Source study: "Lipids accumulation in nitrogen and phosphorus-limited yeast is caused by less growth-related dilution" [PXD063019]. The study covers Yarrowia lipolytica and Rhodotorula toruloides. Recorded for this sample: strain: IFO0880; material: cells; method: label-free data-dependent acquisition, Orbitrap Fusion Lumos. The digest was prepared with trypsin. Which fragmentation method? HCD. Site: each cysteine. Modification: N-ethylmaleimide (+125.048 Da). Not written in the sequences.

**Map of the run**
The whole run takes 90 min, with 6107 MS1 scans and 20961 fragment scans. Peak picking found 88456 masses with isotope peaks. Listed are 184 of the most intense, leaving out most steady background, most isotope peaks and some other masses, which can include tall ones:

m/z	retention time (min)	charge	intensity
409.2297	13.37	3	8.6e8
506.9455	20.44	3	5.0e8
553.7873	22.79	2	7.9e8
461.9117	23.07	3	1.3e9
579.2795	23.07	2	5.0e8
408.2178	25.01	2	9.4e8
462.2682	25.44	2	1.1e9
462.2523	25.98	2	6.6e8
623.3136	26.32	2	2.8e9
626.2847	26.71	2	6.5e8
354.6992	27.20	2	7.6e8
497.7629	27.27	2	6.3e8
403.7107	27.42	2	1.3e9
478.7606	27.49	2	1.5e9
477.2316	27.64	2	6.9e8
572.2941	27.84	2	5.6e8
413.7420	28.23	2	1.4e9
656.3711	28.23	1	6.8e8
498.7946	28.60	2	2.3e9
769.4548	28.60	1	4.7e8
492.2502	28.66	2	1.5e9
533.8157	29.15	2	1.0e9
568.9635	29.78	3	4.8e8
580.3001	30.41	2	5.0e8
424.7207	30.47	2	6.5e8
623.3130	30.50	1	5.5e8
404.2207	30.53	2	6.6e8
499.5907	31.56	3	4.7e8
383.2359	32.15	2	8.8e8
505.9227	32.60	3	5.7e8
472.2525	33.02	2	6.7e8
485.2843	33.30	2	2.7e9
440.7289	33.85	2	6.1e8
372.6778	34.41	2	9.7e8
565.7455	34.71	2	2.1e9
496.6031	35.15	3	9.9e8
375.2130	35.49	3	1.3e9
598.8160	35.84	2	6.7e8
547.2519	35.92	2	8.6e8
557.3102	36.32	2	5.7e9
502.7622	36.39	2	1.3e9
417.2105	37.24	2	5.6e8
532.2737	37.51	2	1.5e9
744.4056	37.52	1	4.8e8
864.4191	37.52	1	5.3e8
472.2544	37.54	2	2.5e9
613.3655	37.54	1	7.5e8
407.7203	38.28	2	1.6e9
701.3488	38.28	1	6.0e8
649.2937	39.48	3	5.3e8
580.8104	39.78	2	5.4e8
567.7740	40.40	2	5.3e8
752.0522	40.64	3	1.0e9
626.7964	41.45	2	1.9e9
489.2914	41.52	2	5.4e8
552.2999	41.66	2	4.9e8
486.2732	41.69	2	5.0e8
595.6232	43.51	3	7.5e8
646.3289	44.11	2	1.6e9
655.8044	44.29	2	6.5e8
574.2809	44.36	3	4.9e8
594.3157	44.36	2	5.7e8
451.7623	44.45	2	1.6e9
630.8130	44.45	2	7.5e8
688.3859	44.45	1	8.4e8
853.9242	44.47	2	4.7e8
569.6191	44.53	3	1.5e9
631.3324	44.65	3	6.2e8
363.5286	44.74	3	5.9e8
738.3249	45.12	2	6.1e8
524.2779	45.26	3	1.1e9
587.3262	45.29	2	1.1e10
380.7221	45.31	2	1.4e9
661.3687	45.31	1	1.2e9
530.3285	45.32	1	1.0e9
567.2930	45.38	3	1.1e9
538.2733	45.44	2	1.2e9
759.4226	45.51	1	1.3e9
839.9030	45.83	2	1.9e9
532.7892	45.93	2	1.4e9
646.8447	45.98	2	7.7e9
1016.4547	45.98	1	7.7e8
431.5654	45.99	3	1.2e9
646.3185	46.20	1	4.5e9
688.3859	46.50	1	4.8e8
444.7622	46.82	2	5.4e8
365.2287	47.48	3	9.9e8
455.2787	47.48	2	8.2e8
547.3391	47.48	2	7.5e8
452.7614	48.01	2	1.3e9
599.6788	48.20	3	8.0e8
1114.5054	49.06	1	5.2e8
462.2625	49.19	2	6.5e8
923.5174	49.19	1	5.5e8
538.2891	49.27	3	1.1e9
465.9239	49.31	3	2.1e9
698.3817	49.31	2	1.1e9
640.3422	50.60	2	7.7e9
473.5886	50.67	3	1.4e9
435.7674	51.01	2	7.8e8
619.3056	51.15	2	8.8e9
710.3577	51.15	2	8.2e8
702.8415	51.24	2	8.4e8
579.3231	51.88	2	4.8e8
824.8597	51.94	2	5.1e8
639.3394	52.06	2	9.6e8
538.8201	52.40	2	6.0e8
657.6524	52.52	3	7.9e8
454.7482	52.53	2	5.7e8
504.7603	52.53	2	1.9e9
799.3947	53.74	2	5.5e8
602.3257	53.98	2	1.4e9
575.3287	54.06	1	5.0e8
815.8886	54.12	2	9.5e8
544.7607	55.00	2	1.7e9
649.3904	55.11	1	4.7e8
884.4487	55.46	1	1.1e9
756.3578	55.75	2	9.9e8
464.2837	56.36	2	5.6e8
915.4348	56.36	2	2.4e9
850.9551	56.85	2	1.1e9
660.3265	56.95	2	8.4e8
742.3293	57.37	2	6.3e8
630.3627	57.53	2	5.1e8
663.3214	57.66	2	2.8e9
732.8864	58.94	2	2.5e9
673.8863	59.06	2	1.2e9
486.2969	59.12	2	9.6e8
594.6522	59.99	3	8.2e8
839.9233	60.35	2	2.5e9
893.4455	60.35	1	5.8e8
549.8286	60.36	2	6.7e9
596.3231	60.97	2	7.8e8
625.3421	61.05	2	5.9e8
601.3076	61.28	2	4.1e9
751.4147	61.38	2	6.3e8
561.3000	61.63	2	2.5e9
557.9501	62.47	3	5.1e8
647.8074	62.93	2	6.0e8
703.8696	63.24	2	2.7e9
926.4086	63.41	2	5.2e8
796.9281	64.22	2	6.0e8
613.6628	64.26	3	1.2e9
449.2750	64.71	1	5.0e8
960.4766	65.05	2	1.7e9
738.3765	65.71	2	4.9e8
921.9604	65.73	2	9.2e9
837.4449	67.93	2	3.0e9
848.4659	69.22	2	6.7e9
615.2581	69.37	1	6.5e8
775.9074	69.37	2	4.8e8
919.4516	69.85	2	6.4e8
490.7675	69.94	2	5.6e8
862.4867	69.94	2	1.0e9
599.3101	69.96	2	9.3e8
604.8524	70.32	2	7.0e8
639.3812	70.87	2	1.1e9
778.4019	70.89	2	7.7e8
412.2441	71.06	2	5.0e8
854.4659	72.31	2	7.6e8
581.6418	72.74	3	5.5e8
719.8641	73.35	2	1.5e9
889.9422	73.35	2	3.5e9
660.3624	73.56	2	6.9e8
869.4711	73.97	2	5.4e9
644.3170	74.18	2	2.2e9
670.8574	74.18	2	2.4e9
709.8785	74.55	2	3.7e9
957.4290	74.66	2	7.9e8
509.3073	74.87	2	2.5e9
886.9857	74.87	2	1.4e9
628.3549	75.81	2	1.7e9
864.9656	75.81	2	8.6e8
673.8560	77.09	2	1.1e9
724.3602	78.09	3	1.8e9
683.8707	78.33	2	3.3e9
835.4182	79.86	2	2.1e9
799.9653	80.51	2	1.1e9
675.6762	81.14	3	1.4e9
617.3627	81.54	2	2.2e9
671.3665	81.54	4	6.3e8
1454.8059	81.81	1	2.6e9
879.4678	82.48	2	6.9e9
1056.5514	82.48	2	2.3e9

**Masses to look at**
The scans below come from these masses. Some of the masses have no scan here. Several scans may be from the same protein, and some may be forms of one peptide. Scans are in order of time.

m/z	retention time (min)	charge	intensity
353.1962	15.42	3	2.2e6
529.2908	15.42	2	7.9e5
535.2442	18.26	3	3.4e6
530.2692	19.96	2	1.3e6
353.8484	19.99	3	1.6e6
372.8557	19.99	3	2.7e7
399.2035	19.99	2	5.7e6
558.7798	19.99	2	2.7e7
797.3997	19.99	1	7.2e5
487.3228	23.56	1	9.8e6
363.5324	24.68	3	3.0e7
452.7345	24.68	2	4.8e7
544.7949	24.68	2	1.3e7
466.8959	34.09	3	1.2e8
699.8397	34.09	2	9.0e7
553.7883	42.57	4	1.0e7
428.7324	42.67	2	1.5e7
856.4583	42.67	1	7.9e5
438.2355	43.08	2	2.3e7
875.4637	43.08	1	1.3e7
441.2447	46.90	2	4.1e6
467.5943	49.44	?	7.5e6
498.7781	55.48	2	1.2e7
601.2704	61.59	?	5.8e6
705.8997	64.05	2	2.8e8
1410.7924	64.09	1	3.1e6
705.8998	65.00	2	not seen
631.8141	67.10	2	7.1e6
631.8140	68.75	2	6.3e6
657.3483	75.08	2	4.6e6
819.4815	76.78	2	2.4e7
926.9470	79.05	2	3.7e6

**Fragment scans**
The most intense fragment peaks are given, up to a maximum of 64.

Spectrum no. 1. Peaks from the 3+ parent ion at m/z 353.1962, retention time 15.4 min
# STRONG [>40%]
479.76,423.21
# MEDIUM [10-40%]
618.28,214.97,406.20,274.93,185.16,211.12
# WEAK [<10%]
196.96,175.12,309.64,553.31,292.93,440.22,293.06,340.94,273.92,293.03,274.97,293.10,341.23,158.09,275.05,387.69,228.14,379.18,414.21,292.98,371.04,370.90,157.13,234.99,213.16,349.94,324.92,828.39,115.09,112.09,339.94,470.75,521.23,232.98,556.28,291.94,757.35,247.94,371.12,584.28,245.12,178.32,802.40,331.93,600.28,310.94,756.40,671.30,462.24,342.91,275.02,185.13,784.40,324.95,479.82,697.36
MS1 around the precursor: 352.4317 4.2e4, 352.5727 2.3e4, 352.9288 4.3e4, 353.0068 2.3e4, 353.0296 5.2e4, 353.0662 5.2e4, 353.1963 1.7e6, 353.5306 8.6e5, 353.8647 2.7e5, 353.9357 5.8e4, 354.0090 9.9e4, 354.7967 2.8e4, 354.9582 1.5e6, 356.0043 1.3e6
Best hit: VLARPDGSSR [99%]
Protein: RRM domain-containing protein (AAT19DRAFT_10641, A0A2S9ZZD8)
Fragment assignments: 112.09: immonium R-NH3, 157.13: int LA-CO, 158.09: y1-NH3, 175.12: y1, 185.13: int LA, 185.16: a2, 213.16: b2, 228.14: int AR, 245.12: y2-NH3, 309.64: y6++, 341.23: int LAR, 379.18: y7-NH3++, 387.69: y7++, 406.20: y4, 414.21: y8-H2O++, 423.21: y8++, 440.22: int ARPD, 470.75: y9-H2O++, 479.76: y9++, 521.23: y5, 600.28: y6-H2O, 618.28: y6, 757.35: y7-NH3, 828.39: y8-NH3

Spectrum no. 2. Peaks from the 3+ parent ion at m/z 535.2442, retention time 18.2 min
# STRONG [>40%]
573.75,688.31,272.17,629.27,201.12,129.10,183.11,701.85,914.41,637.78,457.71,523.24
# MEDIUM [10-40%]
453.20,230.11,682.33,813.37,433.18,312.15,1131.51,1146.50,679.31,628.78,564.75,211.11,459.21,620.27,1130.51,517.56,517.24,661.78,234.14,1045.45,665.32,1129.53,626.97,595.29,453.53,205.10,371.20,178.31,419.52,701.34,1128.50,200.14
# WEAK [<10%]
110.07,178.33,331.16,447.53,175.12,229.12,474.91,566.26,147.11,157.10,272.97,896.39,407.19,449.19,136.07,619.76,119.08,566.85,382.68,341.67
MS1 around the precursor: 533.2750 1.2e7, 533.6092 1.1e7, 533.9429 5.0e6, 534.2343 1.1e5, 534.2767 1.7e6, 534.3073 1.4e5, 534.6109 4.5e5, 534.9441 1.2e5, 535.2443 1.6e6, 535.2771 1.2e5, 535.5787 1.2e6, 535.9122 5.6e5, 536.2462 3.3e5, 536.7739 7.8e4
Best hit: EVTQTMTMSSHHSK [99%]
Protein: Phospholipase (AAT19DRAFT_16814, A0A2T0A4I3)
Fragment assignments: 110.07: immonium H, 129.10: y1-H2O, 147.11: y1, 201.12: a2, 211.11: b2-H2O, 229.12: b2, 230.11: int TQ, 234.14: y2, 312.15: b3-H2O, 331.16: int TQT, 341.67: y6++, 371.20: y3, 407.19: y7++, 449.19: y8-NH3++, 457.71: y8++, 459.21: y12+++, 523.24: y9++, 564.75: y10-H2O++, 573.75: y10++, 595.29: y5, 628.78: y11-H2O++, 629.27: y11-NH3++, 637.78: y11++, 679.31: y12-H2O++, 682.33: y6, 688.31: y12++, 813.37: y7, 914.41: y8, 1045.45: y9, 1128.50: y10-H2O, 1146.50: y10

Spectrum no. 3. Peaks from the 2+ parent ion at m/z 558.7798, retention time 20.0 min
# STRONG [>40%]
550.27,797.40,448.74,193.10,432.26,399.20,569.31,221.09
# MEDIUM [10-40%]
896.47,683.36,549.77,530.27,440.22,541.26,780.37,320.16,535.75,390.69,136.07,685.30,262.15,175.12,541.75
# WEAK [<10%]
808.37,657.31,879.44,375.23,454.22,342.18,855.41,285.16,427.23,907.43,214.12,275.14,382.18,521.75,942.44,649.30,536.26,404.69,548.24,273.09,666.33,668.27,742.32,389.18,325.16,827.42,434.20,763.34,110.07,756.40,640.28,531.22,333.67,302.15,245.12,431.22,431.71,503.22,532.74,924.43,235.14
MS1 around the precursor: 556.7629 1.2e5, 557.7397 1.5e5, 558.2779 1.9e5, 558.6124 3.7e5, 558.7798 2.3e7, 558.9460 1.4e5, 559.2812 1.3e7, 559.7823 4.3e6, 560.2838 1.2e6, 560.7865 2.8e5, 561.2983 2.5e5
Best hit: GYVNNHGLSR [99%]
Protein: BY PROTMAP: gi|472587851|gb|EMS25347.1| aryl-alcohol dehydrogenase [Rhodosporidium toruloides NP11] gi|647401647|emb|CDR48029.1| RHTO0S15e05204g1_1 [Rhodosporidium toruloides] (FGENESH: predicted gene_7.325, A0A0K3CEC9)
Fragment assignments: 110.07: immonium H, 136.07: immonium Y, 175.12: y1, 193.10: a2, 214.12: int VN, 221.09: b2, 245.12: y2-NH3, 262.15: y2, 285.16: y5++, 302.15: b3-H2O, 320.16: b3, 333.67: y6-NH3++, 342.18: y6++, 375.23: y3, 390.69: y7-NH3++, 399.20: y7++, 432.26: y4, 434.20: b4, 440.22: y8-NH3++, 448.74: y8++, 521.75: y9-NH3++, 530.27: y9++, 531.22: b5-NH3, 548.24: b5, 549.77: precursor-H2O++, 550.27: precursor-NH3++, 569.31: y5, 657.31: a6, 666.33: y6-NH3, 668.27: b6-NH3, 683.36: y6, 685.30: b6, 742.32: b7, 780.37: y7-NH3, 797.40: y7, 827.42: a8, 855.41: b8, 879.44: y8-NH3, 896.47: y8, 924.43: b9-H2O, 942.44: b9

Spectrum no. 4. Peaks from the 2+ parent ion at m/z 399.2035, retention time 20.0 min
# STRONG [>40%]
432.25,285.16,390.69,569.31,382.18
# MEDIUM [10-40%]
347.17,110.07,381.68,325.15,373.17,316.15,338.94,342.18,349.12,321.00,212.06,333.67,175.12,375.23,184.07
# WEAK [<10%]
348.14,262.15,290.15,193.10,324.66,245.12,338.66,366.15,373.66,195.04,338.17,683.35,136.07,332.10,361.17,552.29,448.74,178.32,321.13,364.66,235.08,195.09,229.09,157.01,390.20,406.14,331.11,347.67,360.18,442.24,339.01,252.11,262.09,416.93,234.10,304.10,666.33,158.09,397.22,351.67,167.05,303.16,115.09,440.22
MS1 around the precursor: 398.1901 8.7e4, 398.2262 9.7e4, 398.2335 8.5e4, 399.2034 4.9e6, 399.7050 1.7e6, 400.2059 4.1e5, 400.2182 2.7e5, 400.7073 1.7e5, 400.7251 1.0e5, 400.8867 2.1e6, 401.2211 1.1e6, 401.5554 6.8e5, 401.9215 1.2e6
Relative to scan 3, this peptide measures about 319.15 Da lighter. The two peak together, so the shorter may have broken off the longer in the ion source. The peaks in common include scan 3's y1, y2, y3, y4, y5, y5++, y6 and y6++. Shifted by that mass: scan 3's b5 to 229.09 (b2 here), b6 to 366.15 (b3 here).
Best hit: NNHGLSR [99%]
Protein: BY PROTMAP: gi|472587851|gb|EMS25347.1| aryl-alcohol dehydrogenase [Rhodosporidium toruloides NP11] gi|647401647|emb|CDR48029.1| RHTO0S15e05204g1_1 [Rhodosporidium toruloides] (FGENESH: predicted gene_7.325, A0A0K3CEC9)
Fragment assignments: 110.07: immonium H, 158.09: y1-NH3, 175.12: y1, 195.09: int HG, 212.06: b2-NH3, 229.09: b2, 245.12: y2-NH3, 252.11: int NH, 262.15: y2, 285.16: y5++, 333.67: y6-NH3++, 342.18: y6++, 348.14: b3-H2O, 349.12: b3-NH3, 366.15: b3, 375.23: y3, 390.20: precursor-H2O++, 390.69: precursor-NH3++, 406.14: b4-NH3, 432.25: y4, 552.29: y5-NH3, 569.31: y5, 666.33: y6-NH3, 683.35: y6

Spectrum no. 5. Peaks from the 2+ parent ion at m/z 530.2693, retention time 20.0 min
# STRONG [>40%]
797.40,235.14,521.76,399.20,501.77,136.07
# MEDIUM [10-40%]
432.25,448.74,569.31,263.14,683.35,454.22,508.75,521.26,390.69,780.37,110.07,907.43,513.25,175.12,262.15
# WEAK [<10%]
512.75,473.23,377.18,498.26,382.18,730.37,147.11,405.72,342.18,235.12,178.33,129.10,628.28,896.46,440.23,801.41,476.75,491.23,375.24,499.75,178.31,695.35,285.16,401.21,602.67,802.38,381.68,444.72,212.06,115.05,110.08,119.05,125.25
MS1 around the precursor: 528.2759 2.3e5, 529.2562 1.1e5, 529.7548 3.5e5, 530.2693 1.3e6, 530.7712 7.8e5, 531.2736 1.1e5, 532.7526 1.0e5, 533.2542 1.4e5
Against scan 3, the neutral mass is about 57.02 Da lighter. The two peak together, so the shorter may have broken off the longer in the ion source. Shared peaks include that scan's y5, y5++, y6, y6++, y7, y7++, y8 and y8++. Shifted by that mass: scan 3's b3 to 263.14 (b2 here), b4 to 377.18 (b3 here), b5 to 491.23 (b4 here), b6 to 628.28 (b5 here).
Best hit: YVNNHGLSR [99%]
Protein: BY PROTMAP: gi|472587851|gb|EMS25347.1| aryl-alcohol dehydrogenase [Rhodosporidium toruloides NP11] gi|647401647|emb|CDR48029.1| RHTO0S15e05204g1_1 [Rhodosporidium toruloides] (FGENESH: predicted gene_7.325, A0A0K3CEC9)
Fragment assignments: 110.07: immonium H, 136.07: immonium Y, 175.12: y1, 235.14: a2, 262.15: y2, 263.14: b2, 285.16: y5++, 342.18: y6++, 375.24: y3, 377.18: b3, 390.69: b7-H2O++, 399.20: y7++, 432.25: y4, 448.74: y8++, 491.23: b4, 521.26: precursor-H2O++, 521.76: precursor-NH3++, 569.31: y5, 628.28: b5, 683.35: y6, 780.37: b7-H2O, 797.40: y7, 896.46: y8

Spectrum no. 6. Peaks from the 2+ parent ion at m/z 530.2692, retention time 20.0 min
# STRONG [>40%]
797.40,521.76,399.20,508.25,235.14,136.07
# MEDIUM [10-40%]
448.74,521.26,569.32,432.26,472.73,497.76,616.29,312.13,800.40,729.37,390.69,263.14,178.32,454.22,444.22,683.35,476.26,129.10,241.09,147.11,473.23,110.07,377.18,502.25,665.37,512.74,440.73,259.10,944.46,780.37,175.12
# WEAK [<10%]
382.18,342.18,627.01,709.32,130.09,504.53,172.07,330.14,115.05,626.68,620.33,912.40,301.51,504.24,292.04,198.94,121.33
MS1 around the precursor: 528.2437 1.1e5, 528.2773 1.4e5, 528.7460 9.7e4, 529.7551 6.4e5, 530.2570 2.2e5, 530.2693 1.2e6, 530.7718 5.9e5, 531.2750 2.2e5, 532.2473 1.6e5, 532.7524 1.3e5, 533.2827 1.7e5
Same precursor as scan 5 and at about the same time. Shared peaks include scan 5's y1, y4, y5, y6, y6++, y7, y7++ and y8++.
Best hit: YVNNHGLSR [98%]
Protein: BY PROTMAP: gi|472587851|gb|EMS25347.1| aryl-alcohol dehydrogenase [Rhodosporidium toruloides NP11] gi|647401647|emb|CDR48029.1| RHTO0S15e05204g1_1 [Rhodosporidium toruloides] (FGENESH: predicted gene_7.325, A0A0K3CEC9)
Fragment assignments: 110.07: immonium H, 136.07: immonium Y, 175.12: y1, 235.14: a2, 263.14: b2, 342.18: y6++, 377.18: b3, 390.69: b7-H2O++, 399.20: y7++, 432.26: y4, 448.74: y8++, 521.76: precursor-NH3++, 569.32: y5, 683.35: y6, 780.37: b7-H2O, 797.40: y7

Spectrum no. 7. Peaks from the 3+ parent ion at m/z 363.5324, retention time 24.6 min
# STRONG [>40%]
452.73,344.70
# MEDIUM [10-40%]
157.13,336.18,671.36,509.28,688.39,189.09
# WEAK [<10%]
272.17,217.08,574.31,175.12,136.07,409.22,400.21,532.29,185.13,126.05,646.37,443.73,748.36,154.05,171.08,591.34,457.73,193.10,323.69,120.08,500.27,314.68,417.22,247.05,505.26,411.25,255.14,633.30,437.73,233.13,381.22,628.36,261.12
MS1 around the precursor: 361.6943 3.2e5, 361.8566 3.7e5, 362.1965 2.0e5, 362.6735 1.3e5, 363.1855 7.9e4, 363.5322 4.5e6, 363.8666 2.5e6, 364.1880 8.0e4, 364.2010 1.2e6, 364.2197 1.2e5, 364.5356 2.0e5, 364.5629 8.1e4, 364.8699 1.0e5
Best hit: AISEPYRPR [99%]
Protein: BY PROTMAP: gi|472587851|gb|EMS25347.1| aryl-alcohol dehydrogenase [Rhodosporidium toruloides NP11] gi|647401647|emb|CDR48029.1| RHTO0S15e05204g1_1 [Rhodosporidium toruloides] (FGENESH: predicted gene_7.325, A0A0K3CEC9)
Fragment assignments: 136.07: immonium Y, 157.13: a2, 175.12: y1, 185.13: b2, 189.09: int SE-CO, 217.08: int SE, 233.13: int PY-CO, 255.14: y2-NH3, 261.12: int PY, 272.17: y2, 336.18: y5-NH3++, 344.70: y5++, 400.21: b7-H2O++, 411.25: y3-NH3, 417.22: int PYR, 443.73: y7-H2O++, 452.73: y7++, 500.27: y8-H2O++, 509.28: y8++, 574.31: y4-NH3, 591.34: y4, 671.36: y5-NH3, 688.39: y5

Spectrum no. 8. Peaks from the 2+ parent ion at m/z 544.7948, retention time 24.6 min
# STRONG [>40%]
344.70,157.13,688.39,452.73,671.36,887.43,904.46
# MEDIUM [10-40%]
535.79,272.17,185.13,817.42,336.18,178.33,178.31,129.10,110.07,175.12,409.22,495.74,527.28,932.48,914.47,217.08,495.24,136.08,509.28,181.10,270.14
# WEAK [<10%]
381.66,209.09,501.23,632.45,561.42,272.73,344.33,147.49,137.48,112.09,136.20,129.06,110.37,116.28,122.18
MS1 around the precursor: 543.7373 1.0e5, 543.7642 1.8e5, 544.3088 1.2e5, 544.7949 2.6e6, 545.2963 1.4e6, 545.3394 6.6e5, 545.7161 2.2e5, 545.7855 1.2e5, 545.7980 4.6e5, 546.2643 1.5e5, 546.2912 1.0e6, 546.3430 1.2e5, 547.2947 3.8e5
Same neutral mass as scan 7, in a different charge state and at about the same time. The peaks in common include that scan's b2, y1, y2, y5, y5++, y7++ and y8++.
Best hit: AISEPYRPR [95%]
Protein: BY PROTMAP: gi|472587851|gb|EMS25347.1| aryl-alcohol dehydrogenase [Rhodosporidium toruloides NP11] gi|647401647|emb|CDR48029.1| RHTO0S15e05204g1_1 [Rhodosporidium toruloides] (FGENESH: predicted gene_7.325, A0A0K3CEC9)
Fragment assignments: 112.09: immonium R-NH3, 136.08: immonium Y, 157.13: a2, 175.12: y1, 185.13: b2, 217.08: int SE, 272.17: y2, 336.18: y5-NH3++, 344.70: y5++, 409.22: b7++, 452.73: y7++, 509.28: y8++, 535.79: precursor-H2O++, 671.36: y5-NH3, 688.39: y5, 817.42: b7, 887.43: y7-NH3, 904.46: y7, 914.47: b8

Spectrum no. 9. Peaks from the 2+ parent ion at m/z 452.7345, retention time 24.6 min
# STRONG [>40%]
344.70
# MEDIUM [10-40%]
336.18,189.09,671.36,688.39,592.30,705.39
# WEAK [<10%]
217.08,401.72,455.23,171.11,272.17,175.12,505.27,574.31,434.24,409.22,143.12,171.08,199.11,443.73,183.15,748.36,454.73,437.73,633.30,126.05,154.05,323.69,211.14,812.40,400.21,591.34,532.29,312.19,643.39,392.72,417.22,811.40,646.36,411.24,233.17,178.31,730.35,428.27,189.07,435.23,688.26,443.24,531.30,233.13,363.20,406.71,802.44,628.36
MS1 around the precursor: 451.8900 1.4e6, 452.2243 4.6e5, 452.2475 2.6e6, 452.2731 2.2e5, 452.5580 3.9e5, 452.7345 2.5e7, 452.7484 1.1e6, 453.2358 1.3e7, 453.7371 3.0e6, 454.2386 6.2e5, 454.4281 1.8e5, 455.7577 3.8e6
Against scan 8, this peptide measures about 184.12 Da lighter. The two peak together, so the shorter may have broken off the longer in the ion source. The peaks in common include that scan's y1, y2, y5 and y5++. Moved by the same mass: that scan's b7 to 633.30 (b5 here), b8 to 730.35 (b6 here).
Best hit: SEPYRPR [99%]
Protein: BY PROTMAP: gi|472587851|gb|EMS25347.1| aryl-alcohol dehydrogenase [Rhodosporidium toruloides NP11] gi|647401647|emb|CDR48029.1| RHTO0S15e05204g1_1 [Rhodosporidium toruloides] (FGENESH: predicted gene_7.325, A0A0K3CEC9)
Fragment assignments: 175.12: y1, 189.09: a2, 217.08: b2, 272.17: y2, 336.18: y5-NH3++, 344.70: y5++, 400.21: y6-H2O++, 409.22: y6++, 411.24: y3-NH3, 417.22: int PYR, 428.27: y3, 443.73: precursor-H2O++, 574.31: y4-NH3, 591.34: y4, 633.30: b5, 671.36: y5-NH3, 688.39: y5, 730.35: b6

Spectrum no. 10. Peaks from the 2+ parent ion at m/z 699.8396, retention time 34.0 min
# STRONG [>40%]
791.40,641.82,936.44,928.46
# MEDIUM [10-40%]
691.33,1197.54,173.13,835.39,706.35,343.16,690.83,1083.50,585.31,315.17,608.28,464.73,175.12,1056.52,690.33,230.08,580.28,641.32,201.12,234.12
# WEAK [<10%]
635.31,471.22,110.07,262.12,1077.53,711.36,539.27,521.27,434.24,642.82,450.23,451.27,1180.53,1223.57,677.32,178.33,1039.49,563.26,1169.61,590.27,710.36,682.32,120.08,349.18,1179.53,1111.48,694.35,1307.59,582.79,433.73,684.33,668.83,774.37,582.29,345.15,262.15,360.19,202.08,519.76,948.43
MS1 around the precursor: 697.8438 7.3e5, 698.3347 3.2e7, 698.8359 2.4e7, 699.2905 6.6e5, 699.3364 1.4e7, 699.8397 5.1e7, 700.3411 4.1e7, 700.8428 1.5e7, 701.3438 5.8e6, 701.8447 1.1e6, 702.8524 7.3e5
Best hit: NDLQHPNEYIR [99%]
Protein: Coatomer subunit beta (RHTO0S_03e13058g, A0A061AVL1)
Fragment assignments: 110.07: immonium H, 175.12: y1, 202.08: a2, 230.08: b2, 315.17: a3, 343.16: b3, 434.24: y3-NH3, 451.27: y3, 464.73: y7++, 471.22: b4, 519.76: y8-H2O++, 580.28: a5, 585.31: y9++, 608.28: b5, 642.82: y10++, 677.32: y5-NH3, 691.33: precursor-NH3++, 694.35: y5, 774.37: y6-NH3, 791.40: y6, 928.46: y7, 1039.49: y8-NH3, 1056.52: y8, 1111.48: b9, 1169.61: y9

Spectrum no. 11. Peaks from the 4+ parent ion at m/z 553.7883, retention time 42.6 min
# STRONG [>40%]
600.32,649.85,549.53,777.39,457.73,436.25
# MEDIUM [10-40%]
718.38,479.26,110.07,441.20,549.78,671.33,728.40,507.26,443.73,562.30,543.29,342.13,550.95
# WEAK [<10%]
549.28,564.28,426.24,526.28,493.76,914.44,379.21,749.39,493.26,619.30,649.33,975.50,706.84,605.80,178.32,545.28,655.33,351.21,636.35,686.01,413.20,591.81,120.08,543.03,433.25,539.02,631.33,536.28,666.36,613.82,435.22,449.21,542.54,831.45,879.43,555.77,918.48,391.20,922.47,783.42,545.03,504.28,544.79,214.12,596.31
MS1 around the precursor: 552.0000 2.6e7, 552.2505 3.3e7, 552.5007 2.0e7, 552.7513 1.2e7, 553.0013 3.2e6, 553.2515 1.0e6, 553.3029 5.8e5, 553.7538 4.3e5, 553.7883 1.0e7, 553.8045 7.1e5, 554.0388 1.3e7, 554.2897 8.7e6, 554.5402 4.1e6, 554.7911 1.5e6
Best hit: RYLESQHVNVDAFARPGPR [99%]
Protein: RRM domain-containing protein (AAT19DRAFT_10641, A0A2S9ZZD8)
Fragment assignments: 110.07: immonium H, 120.08: immonium F, 214.12: int VN, 426.24: y4, 436.25: y8++, 449.21: b7-NH3++, 457.73: b7++, 479.26: y13+++, 493.76: y9++, 507.26: b8++, 543.29: y10++, 549.28: precursor-H2O++++, 549.53: precursor-NH3++++, 549.78: precursor-NH3++++ 13C, 550.95: y15+++, 555.77: b9-NH3++, 562.30: b4, 564.28: b9++, 591.81: y11-NH3++, 600.32: y11++, 613.82: b10++, 636.35: y6-NH3, 649.33: b5, 649.85: y12++, 671.33: b11++, 686.01: y18+++, 706.84: b12++, 718.38: y13++, 749.39: a6, 777.39: b6, 783.42: y7-NH3, 914.44: b7

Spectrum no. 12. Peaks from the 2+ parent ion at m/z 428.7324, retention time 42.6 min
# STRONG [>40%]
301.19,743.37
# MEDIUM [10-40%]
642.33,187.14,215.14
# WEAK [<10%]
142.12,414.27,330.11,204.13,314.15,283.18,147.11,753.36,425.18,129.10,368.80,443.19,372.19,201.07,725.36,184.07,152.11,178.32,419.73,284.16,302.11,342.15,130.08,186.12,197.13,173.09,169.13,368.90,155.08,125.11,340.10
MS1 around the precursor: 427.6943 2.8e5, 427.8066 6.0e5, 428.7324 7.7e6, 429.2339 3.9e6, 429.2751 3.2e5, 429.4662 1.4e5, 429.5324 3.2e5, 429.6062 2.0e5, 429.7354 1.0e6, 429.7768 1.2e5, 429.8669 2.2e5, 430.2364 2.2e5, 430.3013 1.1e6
Best hit: ITCIPGK [99%]
Protein: histidinol-phosphate transaminase (FGENESH: predicted gene_3.420, A0A0K3CB42)
Fragment assignments: 129.10: y1-H2O, 130.08: y1-NH3, 147.11: y1, 155.08: int PG, 186.12: y2-H2O, 187.14: a2, 197.13: b2-H2O, 204.13: y2, 215.14: b2, 283.18: y3-H2O, 284.16: y3-NH3, 301.19: y3, 302.11: int TC-CO, 314.15: int CI-CO, 330.11: int TC, 342.15: int CI, 372.19: y6++, 414.27: y4, 419.73: precursor-H2O++, 425.18: b3-H2O, 443.19: b3, 642.33: y5, 725.36: y6-H2O, 743.37: y6

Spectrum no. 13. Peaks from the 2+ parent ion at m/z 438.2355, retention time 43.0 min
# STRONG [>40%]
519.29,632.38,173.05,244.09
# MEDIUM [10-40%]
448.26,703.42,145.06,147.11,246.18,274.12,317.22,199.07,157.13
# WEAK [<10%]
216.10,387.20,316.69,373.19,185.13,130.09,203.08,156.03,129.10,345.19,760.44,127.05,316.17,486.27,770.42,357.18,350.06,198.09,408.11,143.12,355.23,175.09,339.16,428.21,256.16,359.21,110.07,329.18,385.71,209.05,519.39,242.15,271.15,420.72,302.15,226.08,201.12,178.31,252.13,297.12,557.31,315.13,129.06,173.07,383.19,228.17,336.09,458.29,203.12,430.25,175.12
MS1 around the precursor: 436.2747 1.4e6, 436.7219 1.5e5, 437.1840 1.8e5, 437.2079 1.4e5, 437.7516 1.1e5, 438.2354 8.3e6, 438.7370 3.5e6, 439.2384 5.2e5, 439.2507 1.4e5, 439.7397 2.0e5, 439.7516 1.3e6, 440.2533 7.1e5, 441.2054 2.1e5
Best hit: DGALAMAVK [99%]
Protein: RHTO0S09e02278g1_1 (RHTO0S_09e02278g, A0A061B490)
Fragment assignments: 129.06: int GA, 129.10: y1-H2O, 130.09: y1-NH3, 145.06: a2, 147.11: y1, 157.13: int AL-CO, 173.05: b2, 175.09: int AM-CO, 185.13: int AL, 203.08: int AM, 216.10: a3, 226.08: b3-H2O, 228.17: y2-H2O, 242.15: int GAL, 244.09: b3, 246.18: y2, 256.16: int ALA, 274.12: int AMA, 302.15: int MAV, 316.17: int LAM, 316.69: y6++, 317.22: y3, 329.18: a4, 339.16: b4-H2O, 357.18: b4, 373.19: int AMAV, 387.20: int ALAM, 428.21: b5, 430.25: y4-H2O, 448.26: y4, 519.29: y5, 632.38: y6, 703.42: y7, 760.44: y8

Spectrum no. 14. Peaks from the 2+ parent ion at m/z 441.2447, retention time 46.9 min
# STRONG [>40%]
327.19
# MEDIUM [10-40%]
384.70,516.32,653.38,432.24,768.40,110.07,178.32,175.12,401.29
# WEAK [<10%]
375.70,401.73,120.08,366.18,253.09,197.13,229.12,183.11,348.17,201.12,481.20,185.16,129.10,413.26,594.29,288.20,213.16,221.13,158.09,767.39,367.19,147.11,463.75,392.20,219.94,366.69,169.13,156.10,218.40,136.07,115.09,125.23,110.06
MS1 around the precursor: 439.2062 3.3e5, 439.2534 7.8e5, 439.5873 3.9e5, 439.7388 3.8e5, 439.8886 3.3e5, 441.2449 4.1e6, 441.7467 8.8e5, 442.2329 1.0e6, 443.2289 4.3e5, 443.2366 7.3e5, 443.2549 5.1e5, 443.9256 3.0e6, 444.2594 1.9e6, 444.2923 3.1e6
Best hit: LDHDLLR [99%]
Protein: DNA repair protein rad5 (Rt10032_c05g2472, A0A511KEQ4)
Fragment assignments: 110.07: immonium H, 158.09: y1-NH3, 175.12: y1, 201.12: a2, 229.12: b2, 253.09: int DH, 288.20: y2, 327.19: y5++, 348.17: b3-H2O, 366.18: b3, 375.70: y6-H2O++, 384.70: y6++, 401.29: y3, 432.24: precursor-H2O++, 481.20: b4, 516.32: y4, 594.29: b5, 653.38: y5, 768.40: y6

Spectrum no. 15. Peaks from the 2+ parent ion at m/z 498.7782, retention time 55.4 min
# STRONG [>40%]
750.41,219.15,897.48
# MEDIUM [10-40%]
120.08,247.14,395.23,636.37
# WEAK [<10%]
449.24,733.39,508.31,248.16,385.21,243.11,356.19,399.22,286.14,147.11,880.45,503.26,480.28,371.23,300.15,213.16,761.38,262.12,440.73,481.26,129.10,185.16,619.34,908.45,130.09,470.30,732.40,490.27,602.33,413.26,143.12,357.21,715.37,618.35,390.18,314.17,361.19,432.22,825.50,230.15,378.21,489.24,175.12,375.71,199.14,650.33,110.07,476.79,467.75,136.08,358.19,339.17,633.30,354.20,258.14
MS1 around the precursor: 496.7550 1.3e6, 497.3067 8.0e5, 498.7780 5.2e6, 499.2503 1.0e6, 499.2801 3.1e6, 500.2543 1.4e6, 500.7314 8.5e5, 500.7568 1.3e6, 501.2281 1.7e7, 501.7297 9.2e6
Best hit: VFNQLFTK [99%]
Protein: Spb1 C-terminal domain-domain containing protein (AAT19DRAFT_14186, A0A2T0AAY0)
Fragment assignments: 120.08: immonium F, 129.10: y1-H2O, 130.09: y1-NH3, 147.11: y1, 219.15: a2, 230.15: y2-H2O, 243.11: int NQ, 247.14: b2, 248.16: y2, 262.12: int FN, 356.19: int NQL, 361.19: b3, 375.71: y6++, 390.18: int FNQ, 395.23: y3, 440.73: y7-NH3++, 449.24: y7++, 489.24: b4, 490.27: precursor-NH3++, 503.26: int FNQL, 508.31: y4, 602.33: b5, 619.34: y5-NH3, 636.37: y5, 732.40: y6-H2O, 733.39: y6-NH3, 750.41: y6, 880.45: y7-NH3, 897.48: y7

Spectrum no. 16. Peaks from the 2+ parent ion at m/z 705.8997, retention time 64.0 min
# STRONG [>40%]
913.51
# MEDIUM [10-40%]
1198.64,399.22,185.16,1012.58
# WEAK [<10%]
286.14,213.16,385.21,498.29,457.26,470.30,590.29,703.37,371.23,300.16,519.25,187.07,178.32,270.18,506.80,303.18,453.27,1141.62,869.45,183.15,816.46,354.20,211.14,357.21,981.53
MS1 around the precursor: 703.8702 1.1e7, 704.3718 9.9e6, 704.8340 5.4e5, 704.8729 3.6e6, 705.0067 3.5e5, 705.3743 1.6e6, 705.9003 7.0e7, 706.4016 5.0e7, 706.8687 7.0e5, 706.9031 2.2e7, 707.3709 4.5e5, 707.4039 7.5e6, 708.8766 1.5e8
Best hit: VIGEVPILASEQR [99%]
Protein: Coatomer subunit beta (RHTO0S_03e13058g, A0A061AVL1)
Fragment assignments: 183.15: int PI-CO, 185.16: a2, 187.07: int GE, 211.14: int PI, 213.16: b2, 270.18: b3, 286.14: int GEV, 300.16: int IGE, 303.18: y2, 371.23: a4, 399.22: b4, 457.26: y8++, 470.30: a5, 498.29: b5, 506.80: y9++, 519.25: y4, 590.29: y5, 703.37: y6, 816.46: y7, 913.51: y8, 1012.58: y9, 1141.62: y10, 1198.64: y11

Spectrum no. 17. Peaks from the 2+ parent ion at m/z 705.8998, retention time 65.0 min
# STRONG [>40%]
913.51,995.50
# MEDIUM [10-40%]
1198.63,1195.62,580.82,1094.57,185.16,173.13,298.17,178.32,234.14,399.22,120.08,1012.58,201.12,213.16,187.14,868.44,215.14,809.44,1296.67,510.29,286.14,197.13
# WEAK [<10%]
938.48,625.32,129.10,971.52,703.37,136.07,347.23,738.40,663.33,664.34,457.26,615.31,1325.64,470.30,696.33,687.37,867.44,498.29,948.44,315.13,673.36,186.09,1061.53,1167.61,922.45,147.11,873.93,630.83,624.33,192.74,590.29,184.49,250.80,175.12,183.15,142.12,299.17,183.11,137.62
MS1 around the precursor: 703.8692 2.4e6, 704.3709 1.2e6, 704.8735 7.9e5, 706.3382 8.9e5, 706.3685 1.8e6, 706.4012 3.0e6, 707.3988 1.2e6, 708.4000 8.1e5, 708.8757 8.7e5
The same precursor as scan 16. Recurring here: that scan's b4, b5, y5, y6, y8, y8++, y9 and y11.
Best hit: VIGEVPILASEQR [99%]
Protein: Coatomer subunit beta (RHTO0S_03e13058g, A0A061AVL1)
Fragment assignments: 175.12: y1, 185.16: a2, 213.16: b2, 286.14: int GEV, 399.22: b4, 457.26: y8++, 470.30: a5, 498.29: b5, 590.29: y5, 703.37: y6, 913.51: y8, 1012.58: y9, 1198.63: y11

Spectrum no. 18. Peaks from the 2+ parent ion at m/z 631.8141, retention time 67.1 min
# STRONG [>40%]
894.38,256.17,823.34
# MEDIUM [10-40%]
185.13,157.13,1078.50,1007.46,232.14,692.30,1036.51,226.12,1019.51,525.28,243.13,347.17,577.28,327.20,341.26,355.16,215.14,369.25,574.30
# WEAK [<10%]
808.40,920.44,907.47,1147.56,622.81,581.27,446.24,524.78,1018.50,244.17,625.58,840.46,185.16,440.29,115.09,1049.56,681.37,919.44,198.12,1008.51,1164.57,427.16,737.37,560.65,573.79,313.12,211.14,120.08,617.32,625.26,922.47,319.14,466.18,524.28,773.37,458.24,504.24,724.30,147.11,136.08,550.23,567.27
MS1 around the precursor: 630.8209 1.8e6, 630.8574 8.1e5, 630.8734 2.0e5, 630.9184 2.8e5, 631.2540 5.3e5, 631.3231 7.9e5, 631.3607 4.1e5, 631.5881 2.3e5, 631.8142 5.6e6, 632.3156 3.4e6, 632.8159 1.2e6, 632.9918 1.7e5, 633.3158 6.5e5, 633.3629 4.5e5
Best hit: ALAIAMDMVN[Deamidated]GR [99%]
Protein: Coatomer subunit beta (RHTO0S_03e13058g, A0A061AVL1)
Fragment assignments: 157.13: a2, 185.13: b2, 232.14: y2, 256.17: b3, 341.26: a4, 347.17: y3, 369.25: b4, 440.29: b5, 446.24: y4, 504.24: y9++, 577.28: y5, 622.81: precursor-H2O++, 692.30: y6, 823.34: y7, 894.38: y8, 1007.46: y9, 1078.50: y10

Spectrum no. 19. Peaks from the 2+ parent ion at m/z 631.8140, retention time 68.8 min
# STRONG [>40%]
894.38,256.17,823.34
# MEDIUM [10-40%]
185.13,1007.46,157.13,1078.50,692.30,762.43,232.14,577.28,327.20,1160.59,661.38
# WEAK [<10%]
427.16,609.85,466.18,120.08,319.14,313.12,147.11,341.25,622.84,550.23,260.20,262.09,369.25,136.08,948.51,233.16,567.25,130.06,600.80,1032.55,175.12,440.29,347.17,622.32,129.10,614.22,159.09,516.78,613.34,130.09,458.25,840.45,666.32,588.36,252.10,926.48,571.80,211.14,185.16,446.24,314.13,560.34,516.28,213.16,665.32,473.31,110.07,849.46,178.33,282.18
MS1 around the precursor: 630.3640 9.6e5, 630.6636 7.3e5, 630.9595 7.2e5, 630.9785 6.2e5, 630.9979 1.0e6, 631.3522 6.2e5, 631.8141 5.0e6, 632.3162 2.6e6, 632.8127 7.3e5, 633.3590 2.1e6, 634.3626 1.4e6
The same precursor as scan 18, but 2 min later. The peaks in common include that scan's y3, y4, y5, y6, y7, y8, y9 and y10.
Best hit: ALAIAMDMVN[Deamidated]GR [99%]
Protein: Coatomer subunit beta (RHTO0S_03e13058g, A0A061AVL1)
Fragment assignments: 157.13: a2, 175.12: y1, 185.13: b2, 232.14: y2, 256.17: b3, 341.25: a4, 347.17: y3, 369.25: b4, 440.29: b5, 446.24: y4, 577.28: y5, 692.30: y6, 823.34: y7, 894.38: y8, 1007.46: y9, 1078.50: y10

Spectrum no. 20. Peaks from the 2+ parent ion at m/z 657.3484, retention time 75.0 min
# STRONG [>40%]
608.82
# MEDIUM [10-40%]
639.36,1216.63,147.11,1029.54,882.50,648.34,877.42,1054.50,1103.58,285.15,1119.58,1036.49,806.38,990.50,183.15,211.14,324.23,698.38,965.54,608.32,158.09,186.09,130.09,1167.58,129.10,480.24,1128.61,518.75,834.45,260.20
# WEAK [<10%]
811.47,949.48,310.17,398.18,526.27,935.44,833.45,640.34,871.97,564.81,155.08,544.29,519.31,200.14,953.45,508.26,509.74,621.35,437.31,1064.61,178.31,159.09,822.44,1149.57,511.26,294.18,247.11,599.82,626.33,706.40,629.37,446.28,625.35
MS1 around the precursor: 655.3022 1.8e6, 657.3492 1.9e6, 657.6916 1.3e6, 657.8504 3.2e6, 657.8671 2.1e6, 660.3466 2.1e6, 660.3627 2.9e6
Best hit: NAVM[Oxidation]AIFQIYK [99%]
Protein: Coatomer subunit beta (RHTO0S_03e13058g, A0A061AVL1)
Fragment assignments: 129.10: y1-H2O, 130.09: y1-NH3, 147.11: y1, 158.09: a2, 186.09: b2, 285.15: b3, 310.17: y2, 564.81: y9++, 625.35: precursor-CH4SO++, 648.34: precursor-H2O++, 698.38: y5, 811.47: y6, 882.50: y7, 965.54: y8-CH4SO, 1029.54: y8, 1064.61: y9-CH4SO, 1103.58: b10-CH4SO, 1128.61: y9, 1149.57: b10-H2O, 1167.58: b10

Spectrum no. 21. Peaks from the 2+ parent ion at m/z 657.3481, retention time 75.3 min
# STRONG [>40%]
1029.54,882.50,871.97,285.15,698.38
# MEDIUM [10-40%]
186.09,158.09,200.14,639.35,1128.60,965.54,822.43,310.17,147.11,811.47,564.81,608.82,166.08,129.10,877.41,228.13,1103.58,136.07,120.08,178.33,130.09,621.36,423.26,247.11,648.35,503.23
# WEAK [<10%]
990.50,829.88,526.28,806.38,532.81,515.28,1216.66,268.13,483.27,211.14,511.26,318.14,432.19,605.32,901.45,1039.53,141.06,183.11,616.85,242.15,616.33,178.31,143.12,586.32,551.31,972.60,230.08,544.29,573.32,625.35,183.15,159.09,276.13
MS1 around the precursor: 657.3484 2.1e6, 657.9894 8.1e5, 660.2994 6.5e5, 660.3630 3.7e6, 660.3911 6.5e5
The same precursor as scan 20 and at about the same time. The peaks in common include scan 20's y1, y2, y5, y6, y7, y8, y9 and y9++.
Best hit: NAVM[Oxidation]AIFQIYK [99%]
Protein: Coatomer subunit beta (RHTO0S_03e13058g, A0A061AVL1)
Fragment assignments: 120.08: immonium F, 129.10: y1-H2O, 130.09: y1-NH3, 136.07: immonium Y, 147.11: y1, 158.09: a2, 186.09: b2, 242.15: int QI, 247.11: int VM[Oxidation], 268.13: b3-NH3, 276.13: int FQ, 285.15: b3, 310.17: y2, 318.14: int AVM[Oxidation], 423.26: y3, 432.19: b4, 503.23: b5, 532.81: y9-CH4SO++, 551.31: y4, 564.81: y9++, 625.35: precursor-CH4SO++, 648.35: precursor-H2O++, 698.38: y5, 811.47: y6, 882.50: y7, 965.54: y8-CH4SO, 1029.54: y8, 1103.58: b10-CH4SO, 1128.60: y9

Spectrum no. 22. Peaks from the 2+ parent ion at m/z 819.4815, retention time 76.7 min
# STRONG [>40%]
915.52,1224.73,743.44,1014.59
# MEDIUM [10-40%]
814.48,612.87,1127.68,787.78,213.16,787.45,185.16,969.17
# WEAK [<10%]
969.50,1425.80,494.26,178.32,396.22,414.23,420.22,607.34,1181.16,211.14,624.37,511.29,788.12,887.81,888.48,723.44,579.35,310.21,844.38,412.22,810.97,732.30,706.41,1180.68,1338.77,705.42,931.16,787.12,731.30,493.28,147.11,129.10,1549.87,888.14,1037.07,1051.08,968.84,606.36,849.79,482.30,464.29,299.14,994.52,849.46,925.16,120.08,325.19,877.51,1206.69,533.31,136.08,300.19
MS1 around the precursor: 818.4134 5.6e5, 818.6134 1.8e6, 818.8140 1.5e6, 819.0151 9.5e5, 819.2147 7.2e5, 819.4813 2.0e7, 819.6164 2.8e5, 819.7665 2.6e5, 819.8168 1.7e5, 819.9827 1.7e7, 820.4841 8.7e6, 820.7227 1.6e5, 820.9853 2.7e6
Best hit: VLSNPLVTAPIIGSTR [99%]
Protein: BY PROTMAP: gi|472587851|gb|EMS25347.1| aryl-alcohol dehydrogenase [Rhodosporidium toruloides NP11] gi|647401647|emb|CDR48029.1| RHTO0S15e05204g1_1 [Rhodosporidium toruloides] (FGENESH: predicted gene_7.325, A0A0K3CEC9)
Fragment assignments: 185.16: a2, 211.14: int PL, 213.16: b2, 299.14: int SNP, 300.19: b3, 310.21: int PLV, 325.19: int NPL, 396.22: b4-H2O, 412.22: int LSNP, 414.23: b4, 420.22: y4, 482.30: int PLVTA, 493.28: b5-H2O, 494.26: b5-NH3, 511.29: b5, 533.31: y5, 579.35: int PLVTAP, 606.36: b6-H2O, 607.34: b6-NH3, 612.87: y12++, 624.37: b6, 705.42: b7-H2O, 706.41: b7-NH3, 723.44: b7, 743.44: y7, 810.97: precursor-NH3++, 814.48: y8, 877.51: b9-H2O, 915.52: y9, 1014.59: y10, 1127.68: y11, 1224.73: y12, 1338.77: y13, 1425.80: y14

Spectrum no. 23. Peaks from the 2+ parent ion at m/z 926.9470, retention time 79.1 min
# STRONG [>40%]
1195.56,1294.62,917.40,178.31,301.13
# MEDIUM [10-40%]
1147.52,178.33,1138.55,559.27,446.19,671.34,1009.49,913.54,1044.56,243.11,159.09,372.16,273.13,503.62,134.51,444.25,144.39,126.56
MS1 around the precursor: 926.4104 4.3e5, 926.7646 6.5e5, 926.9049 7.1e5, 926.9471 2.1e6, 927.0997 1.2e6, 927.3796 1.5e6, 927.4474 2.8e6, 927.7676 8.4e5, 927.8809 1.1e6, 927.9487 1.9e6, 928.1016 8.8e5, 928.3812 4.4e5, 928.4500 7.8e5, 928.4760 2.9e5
Best hit: GAMWIVGEYAGSVEEVR [90%]
Protein: Coatomer subunit beta (RHTO0S_03e13058g, A0A061AVL1)
Fragment assignments: 159.09: immonium W, 446.19: b4, 559.27: b5, 1009.49: y9, 1138.55: y10, 1195.56: y11, 1294.62: y12

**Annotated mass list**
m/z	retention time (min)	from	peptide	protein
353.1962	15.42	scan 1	VLARPDGSSR	RRM domain-containing protein (A0A2S9ZZD8)
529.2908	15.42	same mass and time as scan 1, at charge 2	VLARPDGSSR	RRM domain-containing protein (A0A2S9ZZD8)
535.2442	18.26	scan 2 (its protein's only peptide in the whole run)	EVTQTMTMSSHHSK	Phospholipase (A0A2T0A4I3) (rests on one peptide)
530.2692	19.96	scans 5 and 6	YVNNHGLSR	BY PROTMAP: gi|472587851|gb|EMS25347.1| aryl-alcohol dehydrogenase [Rhodosporidium toruloides NP11] gi|647401647|emb|CDR48029.1| RHTO0S15e05204g1_1 [Rhodosporidium toruloides] (A0A0K3CEC9)
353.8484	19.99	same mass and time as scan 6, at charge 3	YVNNHGLSR	BY PROTMAP: gi|472587851|gb|EMS25347.1| aryl-alcohol dehydrogenase [Rhodosporidium toruloides NP11] gi|647401647|emb|CDR48029.1| RHTO0S15e05204g1_1 [Rhodosporidium toruloides] (A0A0K3CEC9)
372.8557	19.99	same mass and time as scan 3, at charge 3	GYVNNHGLSR	BY PROTMAP: gi|472587851|gb|EMS25347.1| aryl-alcohol dehydrogenase [Rhodosporidium toruloides NP11] gi|647401647|emb|CDR48029.1| RHTO0S15e05204g1_1 [Rhodosporidium toruloides] (A0A0K3CEC9)
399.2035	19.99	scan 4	NNHGLSR	BY PROTMAP: gi|472587851|gb|EMS25347.1| aryl-alcohol dehydrogenase [Rhodosporidium toruloides NP11] gi|647401647|emb|CDR48029.1| RHTO0S15e05204g1_1 [Rhodosporidium toruloides] (A0A0K3CEC9)
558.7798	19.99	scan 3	GYVNNHGLSR	BY PROTMAP: gi|472587851|gb|EMS25347.1| aryl-alcohol dehydrogenase [Rhodosporidium toruloides NP11] gi|647401647|emb|CDR48029.1| RHTO0S15e05204g1_1 [Rhodosporidium toruloides] (A0A0K3CEC9)
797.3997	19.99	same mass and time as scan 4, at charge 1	NNHGLSR	BY PROTMAP: gi|472587851|gb|EMS25347.1| aryl-alcohol dehydrogenase [Rhodosporidium toruloides NP11] gi|647401647|emb|CDR48029.1| RHTO0S15e05204g1_1 [Rhodosporidium toruloides] (A0A0K3CEC9)
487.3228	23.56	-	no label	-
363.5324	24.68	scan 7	AISEPYRPR	BY PROTMAP: gi|472587851|gb|EMS25347.1| aryl-alcohol dehydrogenase [Rhodosporidium toruloides NP11] gi|647401647|emb|CDR48029.1| RHTO0S15e05204g1_1 [Rhodosporidium toruloides] (A0A0K3CEC9)
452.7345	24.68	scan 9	SEPYRPR	BY PROTMAP: gi|472587851|gb|EMS25347.1| aryl-alcohol dehydrogenase [Rhodosporidium toruloides NP11] gi|647401647|emb|CDR48029.1| RHTO0S15e05204g1_1 [Rhodosporidium toruloides] (A0A0K3CEC9)
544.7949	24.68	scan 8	AISEPYRPR	BY PROTMAP: gi|472587851|gb|EMS25347.1| aryl-alcohol dehydrogenase [Rhodosporidium toruloides NP11] gi|647401647|emb|CDR48029.1| RHTO0S15e05204g1_1 [Rhodosporidium toruloides] (A0A0K3CEC9)
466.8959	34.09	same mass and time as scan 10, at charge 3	NDLQHPNEYIR	Coatomer subunit beta (A0A061AVL1)
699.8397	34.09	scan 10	NDLQHPNEYIR	Coatomer subunit beta (A0A061AVL1)
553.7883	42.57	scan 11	RYLESQHVNVDAFARPGPR	RRM domain-containing protein (A0A2S9ZZD8)
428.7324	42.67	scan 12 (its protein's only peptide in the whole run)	ITCIPGK	histidinol-phosphate transaminase (A0A0K3CB42) (rests on one peptide)
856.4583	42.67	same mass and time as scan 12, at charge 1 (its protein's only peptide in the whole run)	ITCIPGK	histidinol-phosphate transaminase (A0A0K3CB42) (rests on one peptide)
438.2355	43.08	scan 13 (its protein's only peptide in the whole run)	DGALAMAVK	RHTO0S09e02278g1_1 (A0A061B490) (rests on one peptide)
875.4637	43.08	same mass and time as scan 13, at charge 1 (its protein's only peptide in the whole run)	DGALAMAVK	RHTO0S09e02278g1_1 (A0A061B490) (rests on one peptide)
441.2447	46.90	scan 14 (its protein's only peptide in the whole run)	LDHDLLR	DNA repair protein rad5 (A0A511KEQ4) (rests on one peptide)
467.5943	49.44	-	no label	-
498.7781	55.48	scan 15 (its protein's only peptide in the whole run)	VFNQLFTK	Spb1 C-terminal domain-domain containing protein (A0A2T0AAY0) (rests on one peptide)
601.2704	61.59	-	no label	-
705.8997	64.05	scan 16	VIGEVPILASEQR	Coatomer subunit beta (A0A061AVL1)
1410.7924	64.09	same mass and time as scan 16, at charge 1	VIGEVPILASEQR	Coatomer subunit beta (A0A061AVL1)
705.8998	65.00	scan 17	VIGEVPILASEQR	Coatomer subunit beta (A0A061AVL1)
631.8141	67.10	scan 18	ALAIAMDMVN[Deamidated]GR	Coatomer subunit beta (A0A061AVL1)
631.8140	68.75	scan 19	ALAIAMDMVN[Deamidated]GR	Coatomer subunit beta (A0A061AVL1)
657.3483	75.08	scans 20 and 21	NAVM[Oxidation]AIFQIYK	Coatomer subunit beta (A0A061AVL1)
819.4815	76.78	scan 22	VLSNPLVTAPIIGSTR	BY PROTMAP: gi|472587851|gb|EMS25347.1| aryl-alcohol dehydrogenase [Rhodosporidium toruloides NP11] gi|647401647|emb|CDR48029.1| RHTO0S15e05204g1_1 [Rhodosporidium toruloides] (A0A0K3CEC9)
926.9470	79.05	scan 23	GAMWIVGEYAGSVEEVR	Coatomer subunit beta (A0A061AVL1)

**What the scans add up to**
- Scans 1 and 11: 2 peptides of RRM domain-containing protein (AAT19DRAFT_10641, A0A2S9ZZD8). These scans cover residues 42-51 and 468-486 of its 822 residues.
- Scans 3, 4, 5, 6, 7, 8, 9 and 22: 6 peptides of BY PROTMAP: gi|472587851|gb|EMS25347.1| aryl-alcohol dehydrogenase [Rhodosporidium toruloides NP11] gi|647401647|emb|CDR48029.1| RHTO0S15e05204g1_1 [Rhodosporidium toruloides] (FGENESH: predicted gene_7.325, A0A0K3CEC9). These scans cover residues 123-132, 309-324 and 346-354 of its 360 residues.
- Scans 10, 16, 17, 18, 19, 20, 21 and 23: 5 peptides of Coatomer subunit beta (RHTO0S_03e13058g, A0A061AVL1). These scans cover residues 112-122, 159-169, 345-356, 461-477 and 486-498 of its 978 residues.